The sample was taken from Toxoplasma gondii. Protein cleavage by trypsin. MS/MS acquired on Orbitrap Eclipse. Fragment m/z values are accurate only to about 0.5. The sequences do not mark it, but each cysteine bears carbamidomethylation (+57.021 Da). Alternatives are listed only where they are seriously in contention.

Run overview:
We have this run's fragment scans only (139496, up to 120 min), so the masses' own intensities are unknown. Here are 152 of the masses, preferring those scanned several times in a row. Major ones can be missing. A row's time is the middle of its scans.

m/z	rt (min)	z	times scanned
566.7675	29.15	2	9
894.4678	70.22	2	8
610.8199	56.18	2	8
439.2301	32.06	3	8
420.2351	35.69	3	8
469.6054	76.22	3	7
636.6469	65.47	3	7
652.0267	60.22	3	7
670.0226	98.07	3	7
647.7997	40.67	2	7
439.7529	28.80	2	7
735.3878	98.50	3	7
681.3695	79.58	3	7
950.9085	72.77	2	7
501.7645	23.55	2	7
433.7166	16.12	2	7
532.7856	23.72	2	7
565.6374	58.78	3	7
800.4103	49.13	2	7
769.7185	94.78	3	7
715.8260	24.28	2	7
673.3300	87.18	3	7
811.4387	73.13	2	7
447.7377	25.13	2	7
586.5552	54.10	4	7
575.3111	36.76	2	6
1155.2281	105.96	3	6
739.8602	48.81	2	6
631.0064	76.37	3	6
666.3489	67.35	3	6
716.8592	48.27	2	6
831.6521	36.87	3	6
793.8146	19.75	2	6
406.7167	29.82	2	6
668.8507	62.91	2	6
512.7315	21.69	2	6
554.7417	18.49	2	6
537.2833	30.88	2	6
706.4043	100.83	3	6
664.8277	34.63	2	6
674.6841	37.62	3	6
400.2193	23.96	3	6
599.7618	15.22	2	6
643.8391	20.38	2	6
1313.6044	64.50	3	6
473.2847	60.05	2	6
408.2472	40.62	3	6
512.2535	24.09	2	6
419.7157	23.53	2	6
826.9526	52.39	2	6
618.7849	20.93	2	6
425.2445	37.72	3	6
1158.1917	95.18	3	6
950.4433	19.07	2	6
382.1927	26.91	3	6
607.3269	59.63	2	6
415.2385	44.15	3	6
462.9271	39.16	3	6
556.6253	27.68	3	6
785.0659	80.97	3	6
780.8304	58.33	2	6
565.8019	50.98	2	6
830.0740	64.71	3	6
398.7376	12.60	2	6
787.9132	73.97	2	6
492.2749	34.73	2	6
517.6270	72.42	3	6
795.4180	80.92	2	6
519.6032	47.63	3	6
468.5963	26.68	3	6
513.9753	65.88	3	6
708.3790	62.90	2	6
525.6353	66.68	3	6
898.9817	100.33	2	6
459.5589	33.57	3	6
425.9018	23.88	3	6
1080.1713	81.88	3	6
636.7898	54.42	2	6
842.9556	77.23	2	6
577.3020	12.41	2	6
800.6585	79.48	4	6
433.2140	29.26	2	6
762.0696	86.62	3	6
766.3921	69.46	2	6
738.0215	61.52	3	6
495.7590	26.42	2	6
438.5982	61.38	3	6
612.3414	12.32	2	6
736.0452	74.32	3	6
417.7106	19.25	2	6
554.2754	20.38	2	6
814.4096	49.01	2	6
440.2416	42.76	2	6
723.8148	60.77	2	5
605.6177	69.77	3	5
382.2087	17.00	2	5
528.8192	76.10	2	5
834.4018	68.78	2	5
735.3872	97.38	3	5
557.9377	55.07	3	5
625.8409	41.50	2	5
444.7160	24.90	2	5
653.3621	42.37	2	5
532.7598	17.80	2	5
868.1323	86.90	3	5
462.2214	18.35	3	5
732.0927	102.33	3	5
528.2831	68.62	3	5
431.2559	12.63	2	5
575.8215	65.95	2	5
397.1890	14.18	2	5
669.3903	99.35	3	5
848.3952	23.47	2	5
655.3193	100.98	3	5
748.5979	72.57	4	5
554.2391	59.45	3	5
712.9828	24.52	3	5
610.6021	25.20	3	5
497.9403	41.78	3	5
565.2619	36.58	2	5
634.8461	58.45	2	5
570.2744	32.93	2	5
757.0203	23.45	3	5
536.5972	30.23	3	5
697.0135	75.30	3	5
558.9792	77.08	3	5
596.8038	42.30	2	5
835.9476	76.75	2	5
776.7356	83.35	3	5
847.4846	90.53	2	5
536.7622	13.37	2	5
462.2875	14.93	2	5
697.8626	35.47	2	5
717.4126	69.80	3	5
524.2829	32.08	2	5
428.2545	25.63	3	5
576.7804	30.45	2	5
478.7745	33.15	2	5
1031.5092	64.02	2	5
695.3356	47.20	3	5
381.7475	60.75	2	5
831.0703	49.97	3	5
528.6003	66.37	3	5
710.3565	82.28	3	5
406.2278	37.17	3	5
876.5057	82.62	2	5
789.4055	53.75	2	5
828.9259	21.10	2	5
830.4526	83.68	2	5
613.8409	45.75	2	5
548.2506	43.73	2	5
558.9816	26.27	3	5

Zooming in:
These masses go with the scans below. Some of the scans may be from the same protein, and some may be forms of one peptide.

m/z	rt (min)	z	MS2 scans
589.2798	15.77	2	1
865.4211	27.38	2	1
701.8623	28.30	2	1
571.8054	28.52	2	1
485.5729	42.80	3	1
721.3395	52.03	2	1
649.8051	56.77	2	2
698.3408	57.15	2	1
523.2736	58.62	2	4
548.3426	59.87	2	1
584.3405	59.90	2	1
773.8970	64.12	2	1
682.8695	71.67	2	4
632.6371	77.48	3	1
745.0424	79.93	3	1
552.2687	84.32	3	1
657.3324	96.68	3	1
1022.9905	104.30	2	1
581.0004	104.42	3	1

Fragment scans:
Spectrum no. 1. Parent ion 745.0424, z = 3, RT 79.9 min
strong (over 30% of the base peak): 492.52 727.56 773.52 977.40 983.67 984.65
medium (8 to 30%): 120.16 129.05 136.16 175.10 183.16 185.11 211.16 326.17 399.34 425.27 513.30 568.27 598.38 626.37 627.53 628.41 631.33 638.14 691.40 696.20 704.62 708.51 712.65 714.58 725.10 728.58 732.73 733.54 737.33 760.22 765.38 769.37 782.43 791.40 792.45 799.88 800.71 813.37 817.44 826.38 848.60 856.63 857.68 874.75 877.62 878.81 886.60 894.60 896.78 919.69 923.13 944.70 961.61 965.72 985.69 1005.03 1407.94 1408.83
Identified fragments:
120.16 immonium F
175.10 y1
399.34 y3
492.52 y8++
513.30 y4
626.37 y5
704.62 y12++
773.52 y6
826.38 b7
886.60 y7
919.69 y16++
965.72 y8-H2O
977.40 b17-H2O++
983.67 y8
984.65 y8 isotope
1407.94 y12
1408.83 y12 isotope
Peptide call: M(+15.99)TFSNQTPLDVPLFLNHSR (very high, 99%)
Protein: Dynein heavy chain, cytoplasmic (TGME49_294550, S8FCG7)

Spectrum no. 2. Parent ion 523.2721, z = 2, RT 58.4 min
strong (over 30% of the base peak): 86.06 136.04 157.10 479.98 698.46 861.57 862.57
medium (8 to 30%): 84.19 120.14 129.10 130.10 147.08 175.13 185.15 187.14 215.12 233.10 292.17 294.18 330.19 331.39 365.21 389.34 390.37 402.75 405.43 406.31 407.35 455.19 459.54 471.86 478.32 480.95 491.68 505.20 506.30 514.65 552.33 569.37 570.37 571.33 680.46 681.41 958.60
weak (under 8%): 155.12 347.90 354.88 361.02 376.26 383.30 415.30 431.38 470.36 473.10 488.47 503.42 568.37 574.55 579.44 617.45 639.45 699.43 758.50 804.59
Identified fragments:
86.06 immonium L/I
120.14 immonium F
129.10 y1-H2O
130.10 y1-NH3
136.04 immonium Y
147.08 y1
157.10 a2
185.15 b2
294.18 y2
330.19 b3-H2O
389.34 y3-H2O
407.35 y3
431.38 y6++
479.98 y7++
570.37 y4
571.33 y4 isotope
639.45 b5
680.46 y5-H2O
681.41 y5-NH3
698.46 y5
699.43 y5 isotope
861.57 y6
862.57 y6 isotope
958.60 y7
Peptide call: SPYQYLFK (very high, 99%)
Protein: Small GTPase Rab2, putative (TGME49_312050, A0A125YL14)

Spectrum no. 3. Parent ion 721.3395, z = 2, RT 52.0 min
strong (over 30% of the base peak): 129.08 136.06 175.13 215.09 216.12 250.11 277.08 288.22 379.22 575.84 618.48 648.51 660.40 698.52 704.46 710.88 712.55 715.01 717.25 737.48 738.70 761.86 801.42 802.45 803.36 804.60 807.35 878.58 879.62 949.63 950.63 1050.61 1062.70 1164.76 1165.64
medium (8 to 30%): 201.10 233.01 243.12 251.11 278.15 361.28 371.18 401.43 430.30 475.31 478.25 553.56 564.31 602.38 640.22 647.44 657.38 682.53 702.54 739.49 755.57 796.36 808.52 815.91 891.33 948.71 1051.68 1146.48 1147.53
Identified fragments:
136.06 immonium Y
175.13 y1
250.11 a2
288.22 y2
475.31 b4-H2O or y8++
564.31 b5
660.40 y5
712.55 parent-H2O++
807.35 y6
808.52 y6 isotope
878.58 y7
879.62 y7 isotope
949.63 y8
950.63 y8 isotope
1050.61 y9
1051.68 y9 isotope
1147.53 y10-NH3
1164.76 y10
1165.64 y10 isotope
Peptide call: NYNTAAFEQDLR (very high, 99%)
Protein: Dynein heavy chain, cytoplasmic (TGME49_294550, S8FCG7)

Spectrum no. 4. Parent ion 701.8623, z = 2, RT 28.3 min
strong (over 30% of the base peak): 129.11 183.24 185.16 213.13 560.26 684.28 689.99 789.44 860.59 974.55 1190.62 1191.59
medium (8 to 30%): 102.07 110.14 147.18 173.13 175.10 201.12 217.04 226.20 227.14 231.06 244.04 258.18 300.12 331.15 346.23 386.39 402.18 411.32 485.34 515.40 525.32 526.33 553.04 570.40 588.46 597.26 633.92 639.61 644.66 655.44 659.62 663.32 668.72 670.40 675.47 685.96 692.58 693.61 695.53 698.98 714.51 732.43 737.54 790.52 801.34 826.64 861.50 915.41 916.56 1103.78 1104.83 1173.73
Identified fragments:
129.11 y1-H2O
147.18 y1
185.16 a2
213.13 b2
258.18 y2-NH3
300.12 b3
346.23 y3
411.32 b4-H2O
515.40 a5
525.32 b5-H2O
526.33 b5-NH3
560.26 y5
597.26 b6-NH3
675.47 y6
732.43 y7
789.44 y8
790.52 y8 isotope
860.59 y9
861.50 y9 isotope
974.55 y10
1190.62 y12
1191.59 y12 isotope
Peptide call: VLSENAGGDLTAQK (very high, 99%)
Protein: Dynein heavy chain, cytoplasmic (TGME49_294550, S8FCG7)

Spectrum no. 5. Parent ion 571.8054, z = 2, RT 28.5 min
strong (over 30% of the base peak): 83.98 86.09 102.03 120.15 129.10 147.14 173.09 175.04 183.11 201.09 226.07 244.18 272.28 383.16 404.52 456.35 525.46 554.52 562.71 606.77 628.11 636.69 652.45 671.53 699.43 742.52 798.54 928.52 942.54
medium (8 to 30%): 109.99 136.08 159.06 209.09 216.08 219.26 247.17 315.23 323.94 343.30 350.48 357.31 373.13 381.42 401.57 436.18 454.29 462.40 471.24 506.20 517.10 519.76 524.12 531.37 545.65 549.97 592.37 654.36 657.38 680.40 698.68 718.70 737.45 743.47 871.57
Identified fragments:
86.09 immonium L/I
102.03 a1
129.10 y1-H2O
147.14 y1
173.09 a2
183.11 b2-H2O
201.09 b2
244.18 y2 or a3
272.28 b3
357.31 y3
373.13 a4
383.16 b4-H2O
436.18 y8++
454.29 y4-NH3 or b5-H2O
471.24 y4
562.71 parent-H2O++
654.36 b7-H2O or y6-NH3
671.53 y6
742.52 y7
743.47 y7 isotope
871.57 y8
942.54 y9
Peptide call: EAAEAVTNIPK (very high, 99%)
Protein: Dynein heavy chain, cytoplasmic (TGME49_294550, S8FCG7)

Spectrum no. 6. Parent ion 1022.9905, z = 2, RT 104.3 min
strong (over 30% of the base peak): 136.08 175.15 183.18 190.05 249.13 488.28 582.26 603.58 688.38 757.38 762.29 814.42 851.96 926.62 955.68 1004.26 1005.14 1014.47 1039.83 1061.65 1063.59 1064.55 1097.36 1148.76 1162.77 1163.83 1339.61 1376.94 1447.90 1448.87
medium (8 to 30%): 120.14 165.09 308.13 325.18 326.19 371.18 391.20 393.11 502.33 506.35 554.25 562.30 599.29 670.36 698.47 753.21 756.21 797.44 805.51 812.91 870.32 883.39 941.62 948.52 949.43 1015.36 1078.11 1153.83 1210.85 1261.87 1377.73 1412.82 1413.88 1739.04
Identified fragments:
136.08 immonium Y
175.15 y1
308.13 b2
391.20 y3
488.28 y4
502.33 b4-H2O
582.26 y10++
670.36 y6-H2O
688.38 y6
883.39 b7
948.52 y8
949.43 y8 isotope
1063.59 y9
1064.55 y9 isotope
1097.36 b9
1162.77 y10
1339.61 b11-H2O
1412.82 y12
Peptide call: FCPDLSYVDFLSLPSER (very high, 99%)
Protein: Dynein heavy chain, cytoplasmic (TGME49_294550, S8FCG7)

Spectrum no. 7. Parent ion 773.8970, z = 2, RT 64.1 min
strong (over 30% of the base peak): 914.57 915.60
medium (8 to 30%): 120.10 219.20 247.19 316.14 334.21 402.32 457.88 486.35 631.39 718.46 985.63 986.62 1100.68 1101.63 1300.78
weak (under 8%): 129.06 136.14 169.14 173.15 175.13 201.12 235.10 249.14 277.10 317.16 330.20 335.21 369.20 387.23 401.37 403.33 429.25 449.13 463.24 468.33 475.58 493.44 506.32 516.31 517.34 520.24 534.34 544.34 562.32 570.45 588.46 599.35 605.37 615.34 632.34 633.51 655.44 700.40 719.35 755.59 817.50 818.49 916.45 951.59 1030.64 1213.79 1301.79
Identified fragments:
120.10 immonium F
175.13 y1
219.20 a2
247.19 b2
316.14 b3-H2O
334.21 b3
402.32 y4
403.33 y4 isotope
429.25 b4-H2O
457.88 y10++
493.44 y11++
517.34 y5
534.34 a5
544.34 b5-H2O
562.32 b5
605.37 a6
615.34 b6-H2O
631.39 y7
632.34 y7 isotope
633.51 b6
700.40 y8-H2O
718.46 y8
719.35 y8 isotope
817.50 y9
818.49 y9 isotope
914.57 y10
915.60 y10 isotope
985.63 y11
986.62 y11 isotope
1030.64 b11
1100.68 y12
1101.63 y12 isotope
1213.79 y13
1300.78 y14
Peptide call: VFSLDAPVSGGDVGAR (very high, 99%)
Protein: 3-hydroxyisobutyrate dehydrogenase (TGME49_263430, A0A125YHA8)

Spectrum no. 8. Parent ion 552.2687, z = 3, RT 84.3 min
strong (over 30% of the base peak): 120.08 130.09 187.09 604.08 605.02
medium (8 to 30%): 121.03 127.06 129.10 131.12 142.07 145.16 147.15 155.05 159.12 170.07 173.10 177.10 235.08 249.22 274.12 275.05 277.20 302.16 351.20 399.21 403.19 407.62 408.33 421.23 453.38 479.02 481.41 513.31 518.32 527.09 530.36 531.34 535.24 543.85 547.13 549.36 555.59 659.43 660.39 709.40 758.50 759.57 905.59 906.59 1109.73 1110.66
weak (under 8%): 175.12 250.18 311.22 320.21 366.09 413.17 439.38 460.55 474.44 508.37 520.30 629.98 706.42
Identified fragments:
120.08 immonium F
130.09 y1-NH3
145.16 a2
147.15 y1
155.05 b2-H2O
173.10 b2
302.16 b3-H2O or b6++
320.21 b3
403.19 y10+++
421.23 a4
453.38 y7++
513.31 y4-NH3
527.09 y8++
530.36 y4
555.59 y9++
604.08 y10++
659.43 y5
660.39 y5 isotope
758.50 y6
905.59 y7
1109.73 y9
1110.66 y9 isotope
Peptide call: GDFEPGFFVEHFVK (very high, 99%)
Protein: 3-hydroxyisobutyrate dehydrogenase (TGME49_263430, A0A125YHA8)

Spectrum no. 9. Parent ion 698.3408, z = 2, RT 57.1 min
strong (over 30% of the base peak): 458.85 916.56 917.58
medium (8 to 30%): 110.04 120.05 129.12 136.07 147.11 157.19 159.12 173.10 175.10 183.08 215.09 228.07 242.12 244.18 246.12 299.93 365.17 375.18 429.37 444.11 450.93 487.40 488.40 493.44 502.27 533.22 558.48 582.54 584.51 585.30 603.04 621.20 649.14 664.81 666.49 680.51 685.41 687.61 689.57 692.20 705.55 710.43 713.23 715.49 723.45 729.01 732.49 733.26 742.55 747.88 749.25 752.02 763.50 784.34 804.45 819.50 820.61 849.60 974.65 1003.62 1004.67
Identified fragments:
120.05 immonium F
157.19 y1-H2O
159.12 b2
175.10 y1
228.07 b3-H2O
244.18 y2-H2O
246.12 b3
365.17 a4
375.18 y3 or b4-H2O
458.85 y8++
689.57 parent-H2O++
732.49 y6
819.50 y7
916.56 y8
917.58 y8 isotope
1003.62 y9
1004.67 y9 isotope
Peptide call: ASSFSPSEDLLSR (very high, 99%)
Protein: Transmembrane protein (TGME49_290678, S8G8H3)

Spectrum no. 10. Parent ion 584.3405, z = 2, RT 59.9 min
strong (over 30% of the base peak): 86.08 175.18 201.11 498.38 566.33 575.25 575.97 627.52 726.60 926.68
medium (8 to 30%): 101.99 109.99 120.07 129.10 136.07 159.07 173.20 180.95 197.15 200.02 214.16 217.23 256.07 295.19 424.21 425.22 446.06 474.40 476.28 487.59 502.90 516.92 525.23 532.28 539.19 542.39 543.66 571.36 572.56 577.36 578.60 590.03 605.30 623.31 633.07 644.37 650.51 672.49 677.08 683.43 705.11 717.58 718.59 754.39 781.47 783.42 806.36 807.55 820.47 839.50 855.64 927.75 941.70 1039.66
Identified fragments:
86.08 immonium L/I
175.18 y1
425.22 b4-NH3
498.38 y4
575.25 parent-H2O++
627.52 y5
726.60 y6
855.64 y7
926.68 y8
927.75 y8 isotope
1039.66 y9
Peptide call: QLAEVEPLLR (very high, 99%)
Protein: Dynein heavy chain, cytoplasmic (TGME49_294550, S8FCG7)

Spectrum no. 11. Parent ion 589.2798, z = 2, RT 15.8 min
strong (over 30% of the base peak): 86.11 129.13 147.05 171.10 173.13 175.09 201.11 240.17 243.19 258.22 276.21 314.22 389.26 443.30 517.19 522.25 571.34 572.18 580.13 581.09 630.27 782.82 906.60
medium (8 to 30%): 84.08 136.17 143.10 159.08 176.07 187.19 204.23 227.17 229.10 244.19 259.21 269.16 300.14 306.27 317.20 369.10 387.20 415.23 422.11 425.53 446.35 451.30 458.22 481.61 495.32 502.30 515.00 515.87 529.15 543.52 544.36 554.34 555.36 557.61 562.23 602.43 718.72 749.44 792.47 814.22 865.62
Identified fragments:
143.10 a2
171.10 b2
175.09 y1
300.14 b3
451.30 y3
522.25 y4
580.13 parent-H2O++
749.44 y6
Peptide call: VAEEQVAEM(+15.99)R (very high, 99%)
Protein: Dynein heavy chain, cytoplasmic (TGME49_294550, S8FCG7)

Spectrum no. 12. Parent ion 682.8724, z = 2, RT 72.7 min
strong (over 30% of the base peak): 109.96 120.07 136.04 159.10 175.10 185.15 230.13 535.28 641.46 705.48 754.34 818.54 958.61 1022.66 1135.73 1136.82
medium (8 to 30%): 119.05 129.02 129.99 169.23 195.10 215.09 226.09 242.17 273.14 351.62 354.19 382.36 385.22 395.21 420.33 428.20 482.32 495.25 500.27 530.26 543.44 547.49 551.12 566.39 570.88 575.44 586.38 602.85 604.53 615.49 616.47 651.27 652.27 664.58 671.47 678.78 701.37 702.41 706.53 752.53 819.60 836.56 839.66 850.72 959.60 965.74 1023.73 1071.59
Identified fragments:
120.07 immonium F
175.10 y1
230.13 b2
382.36 b4-H2O
530.26 b5-NH3
535.28 y5
547.49 b5
705.48 y7
706.53 y7 isotope
818.54 y8
965.74 y9
1022.66 y10
1023.73 y10 isotope
1135.73 y11
1136.82 y11 isotope
Peptide call: TQIGFIGLGVM(+15.99)GR (very high, 99%)
Protein: 3-hydroxyisobutyrate dehydrogenase (TGME49_263430, A0A125YHA8)

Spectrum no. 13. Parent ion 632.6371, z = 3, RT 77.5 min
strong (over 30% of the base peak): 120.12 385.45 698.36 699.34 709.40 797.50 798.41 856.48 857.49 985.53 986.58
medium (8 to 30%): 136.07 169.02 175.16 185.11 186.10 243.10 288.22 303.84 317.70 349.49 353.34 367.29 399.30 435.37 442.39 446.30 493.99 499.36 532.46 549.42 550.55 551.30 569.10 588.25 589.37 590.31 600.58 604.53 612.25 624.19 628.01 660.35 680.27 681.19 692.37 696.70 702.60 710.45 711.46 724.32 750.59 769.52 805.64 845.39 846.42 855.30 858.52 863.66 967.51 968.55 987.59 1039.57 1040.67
Identified fragments: nothing assigned
Peptide call: none found

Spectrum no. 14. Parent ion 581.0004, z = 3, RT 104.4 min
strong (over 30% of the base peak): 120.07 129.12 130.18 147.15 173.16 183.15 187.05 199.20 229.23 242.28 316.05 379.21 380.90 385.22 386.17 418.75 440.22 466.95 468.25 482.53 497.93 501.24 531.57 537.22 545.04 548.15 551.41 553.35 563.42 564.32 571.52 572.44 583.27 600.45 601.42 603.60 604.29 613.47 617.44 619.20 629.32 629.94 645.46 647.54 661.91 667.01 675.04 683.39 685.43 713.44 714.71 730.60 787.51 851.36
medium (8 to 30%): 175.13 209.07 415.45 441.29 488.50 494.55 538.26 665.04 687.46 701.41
Identified fragments:
173.16 a2
175.13 y1
385.22 y3
571.52 b11++
600.45 y5
601.42 y5 isotope
613.47 y11++
629.32 b6
713.44 y6
Peptide call: SLSDLLQASLLSQPLR (high, 90%)
Protein: Transmembrane protein (TGME49_290678, S8G8H3)

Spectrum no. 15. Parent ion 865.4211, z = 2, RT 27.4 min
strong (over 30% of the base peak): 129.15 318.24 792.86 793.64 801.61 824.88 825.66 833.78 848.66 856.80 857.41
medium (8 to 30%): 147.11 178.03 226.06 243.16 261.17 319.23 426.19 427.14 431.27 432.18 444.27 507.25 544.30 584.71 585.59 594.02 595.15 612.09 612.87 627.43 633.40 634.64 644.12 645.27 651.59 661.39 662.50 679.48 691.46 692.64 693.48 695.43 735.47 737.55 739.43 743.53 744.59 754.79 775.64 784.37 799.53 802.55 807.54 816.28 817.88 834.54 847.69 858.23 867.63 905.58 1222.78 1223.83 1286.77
Identified fragments:
129.15 y1-H2O
147.11 y1
226.06 b2-NH3
243.16 b2
261.17 y2
318.24 y3
426.19 b4-H2O
431.27 y4
444.27 b4
544.30 y5
644.12 y11++
691.46 y6
735.47 b13++ or y13-H2O++
792.86 b14++ or y14-H2O++
801.61 y14++
856.80 parent-H2O++
857.41 parent-NH3++
905.58 y8
1286.77 y11
Peptide call: QNSNPHM(+15.99)TIM(+15.99)LIGNK (very high, 99%)
Protein: Small GTPase Rab2, putative (TGME49_312050, A0A125YL14)

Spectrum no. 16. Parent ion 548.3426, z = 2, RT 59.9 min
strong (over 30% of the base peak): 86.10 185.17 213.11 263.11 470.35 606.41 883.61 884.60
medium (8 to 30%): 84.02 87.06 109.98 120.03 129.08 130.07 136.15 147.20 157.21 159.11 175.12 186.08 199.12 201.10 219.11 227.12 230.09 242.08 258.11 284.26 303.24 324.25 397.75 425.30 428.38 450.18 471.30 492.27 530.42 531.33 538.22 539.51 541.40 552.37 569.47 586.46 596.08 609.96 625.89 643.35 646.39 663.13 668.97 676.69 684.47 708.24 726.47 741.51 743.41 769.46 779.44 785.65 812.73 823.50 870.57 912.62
Identified fragments:
129.08 y1-H2O
147.20 y1
185.17 a2
213.11 b2
284.26 b3
470.35 y4
471.30 y4 isotope
539.51 parent-H2O++
569.47 y5
684.47 y6
883.61 y8
884.60 y8 isotope
Peptide call: LVAQDVPLLK (very high, 99%)
Protein: Dynein heavy chain, cytoplasmic (TGME49_294550, S8FCG7)

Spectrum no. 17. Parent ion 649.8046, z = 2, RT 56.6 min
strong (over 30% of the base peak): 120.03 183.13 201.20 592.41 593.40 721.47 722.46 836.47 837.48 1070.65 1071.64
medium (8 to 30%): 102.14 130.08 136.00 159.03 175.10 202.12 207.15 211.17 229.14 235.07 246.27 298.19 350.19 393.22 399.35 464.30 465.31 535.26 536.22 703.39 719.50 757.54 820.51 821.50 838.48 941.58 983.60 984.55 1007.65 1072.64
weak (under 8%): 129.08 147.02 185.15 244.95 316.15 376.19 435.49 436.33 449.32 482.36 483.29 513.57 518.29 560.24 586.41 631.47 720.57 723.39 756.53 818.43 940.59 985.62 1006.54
Identified fragments:
102.14 a1
120.03 immonium F
175.10 y1
201.20 a2
211.17 b2-H2O
229.14 b2
246.27 y2
298.19 b3-H2O
316.15 b3
376.19 y3-NH3
393.22 y3
464.30 y4
483.29 y9-H2O++
518.29 y5-NH3
535.26 y5
560.24 b5-H2O
592.41 y6
593.40 y6 isotope
703.39 y7-H2O
721.47 y7
722.46 y7 isotope
836.47 y8
837.48 y8 isotope
983.60 y9
984.55 y9 isotope
1070.65 y10
1071.64 y10 isotope
Peptide call: EVSFDEGAAFAR (very high, 99%)
Protein: Small GTPase Rab2, putative (TGME49_312050, A0A125YL14)

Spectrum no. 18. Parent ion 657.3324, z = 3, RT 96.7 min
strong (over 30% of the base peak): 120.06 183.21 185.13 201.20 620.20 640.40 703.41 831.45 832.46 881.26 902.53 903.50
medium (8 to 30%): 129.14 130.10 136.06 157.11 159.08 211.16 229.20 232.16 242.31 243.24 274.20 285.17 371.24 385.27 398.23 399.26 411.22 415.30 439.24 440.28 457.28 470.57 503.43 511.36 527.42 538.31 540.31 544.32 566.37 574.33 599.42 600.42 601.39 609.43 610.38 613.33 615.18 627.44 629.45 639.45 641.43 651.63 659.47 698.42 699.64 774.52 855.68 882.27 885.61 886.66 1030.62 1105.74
Identified fragments:
201.20 a2
211.16 b2-H2O
229.20 b2
232.16 y2
439.24 b4-H2O
457.28 b4
538.31 b5-H2O
574.33 y5
609.43 b6-H2O
627.44 b6
651.63 parent-H2O+++
698.42 b7
703.41 y6
774.52 y7
831.45 y8
832.46 y8 isotope
902.53 y9
903.50 y9 isotope
1030.62 y10
Peptide call: EVDLVAALEQAGAENLDGR (very high, 99%)
Protein: Transmembrane protein (TGME49_290678, S8G8H3)

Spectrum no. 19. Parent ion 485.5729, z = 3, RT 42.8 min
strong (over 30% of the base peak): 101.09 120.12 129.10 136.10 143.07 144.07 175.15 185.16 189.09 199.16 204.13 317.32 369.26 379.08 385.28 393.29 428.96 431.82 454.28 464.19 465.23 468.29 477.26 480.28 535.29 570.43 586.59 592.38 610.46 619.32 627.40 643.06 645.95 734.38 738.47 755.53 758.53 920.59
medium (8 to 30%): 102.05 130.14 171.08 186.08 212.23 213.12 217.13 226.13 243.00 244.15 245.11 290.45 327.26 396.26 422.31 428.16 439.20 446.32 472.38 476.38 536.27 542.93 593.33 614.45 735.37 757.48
Against scan 17, the neutral mass is about 156.10 Da heavier. The peaks in common include scan 17's y1, y3, y4, y5 and y6. Shifted by that mass: scan 17's b2 to 385.28 (b3 here), b3 to 472.38 (b4 here).
Identified fragments:
120.12 immonium F
129.10 a1
175.15 y1
385.28 b3
393.29 y3
446.32 y4-H2O
454.28 b4-H2O
464.19 y4
472.38 b4
535.29 y5
592.38 y6
593.33 y6 isotope
619.32 b5
734.38 b6
735.37 b6 isotope
Peptide call: REVSFDEGAAFAR (very high, 99%)
Protein: Small GTPase Rab2, putative (TGME49_312050, A0A125YL14)

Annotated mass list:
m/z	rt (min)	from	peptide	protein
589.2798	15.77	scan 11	VAEEQVAEM(+15.99)R	Dynein heavy chain, cytoplasmic (S8FCG7)
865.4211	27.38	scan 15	QNSNPHM(+15.99)TIM(+15.99)LIGNK	Small GTPase Rab2, putative (A0A125YL14)
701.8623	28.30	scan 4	VLSENAGGDLTAQK	Dynein heavy chain, cytoplasmic (S8FCG7)
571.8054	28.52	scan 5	EAAEAVTNIPK	Dynein heavy chain, cytoplasmic (S8FCG7)
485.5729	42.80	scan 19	REVSFDEGAAFAR	Small GTPase Rab2, putative (A0A125YL14)
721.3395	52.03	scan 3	NYNTAAFEQDLR	Dynein heavy chain, cytoplasmic (S8FCG7)
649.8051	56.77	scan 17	EVSFDEGAAFAR	Small GTPase Rab2, putative (A0A125YL14)
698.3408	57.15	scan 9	ASSFSPSEDLLSR	Transmembrane protein (S8G8H3)
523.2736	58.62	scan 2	SPYQYLFK	Small GTPase Rab2, putative (A0A125YL14)
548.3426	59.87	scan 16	LVAQDVPLLK	Dynein heavy chain, cytoplasmic (S8FCG7)
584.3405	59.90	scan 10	QLAEVEPLLR	Dynein heavy chain, cytoplasmic (S8FCG7)
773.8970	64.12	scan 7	VFSLDAPVSGGDVGAR	3-hydroxyisobutyrate dehydrogenase (A0A125YHA8)
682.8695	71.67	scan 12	TQIGFIGLGVM(+15.99)GR	3-hydroxyisobutyrate dehydrogenase (A0A125YHA8)
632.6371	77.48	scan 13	unlabelled	-
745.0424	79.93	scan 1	M(+15.99)TFSNQTPLDVPLFLNHSR	Dynein heavy chain, cytoplasmic (S8FCG7)
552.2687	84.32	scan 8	GDFEPGFFVEHFVK	3-hydroxyisobutyrate dehydrogenase (A0A125YHA8)
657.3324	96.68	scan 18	EVDLVAALEQAGAENLDGR	Transmembrane protein (S8G8H3)
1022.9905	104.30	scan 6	FCPDLSYVDFLSLPSER	Dynein heavy chain, cytoplasmic (S8FCG7)
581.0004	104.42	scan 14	SLSDLLQASLLSQPLR	Transmembrane protein (S8G8H3)

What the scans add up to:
- Scans 1, 3, 4, 5, 6, 10, 11 and 16: 8 peptides of Dynein heavy chain, cytoplasmic (TGME49_294550, S8FCG7). These scans cover residues 534-547, 2223-2232, 3133-3144, 3396-3405, 3467-3487, 3732-3748 and 4923-4941 of its 4974 residues.
- Scans 2, 15, 17 and 19: 4 peptides of Small GTPase Rab2, putative (TGME49_312050, A0A125YL14). These scans cover residues 2-9, 107-121 and 127-139 of its 214 residues.
- Scans 7, 8 and 12: 3 peptides of 3-hydroxyisobutyrate dehydrogenase (TGME49_263430, A0A125YHA8). These scans cover residues 27-39, 139-154 and 251-264 of its 320 residues.
- Scans 9, 14 and 18: 3 peptides of Transmembrane protein (TGME49_290678, S8G8H3). These scans cover residues 488-503, 1338-1350 and 2103-2121 of its 2592 residues.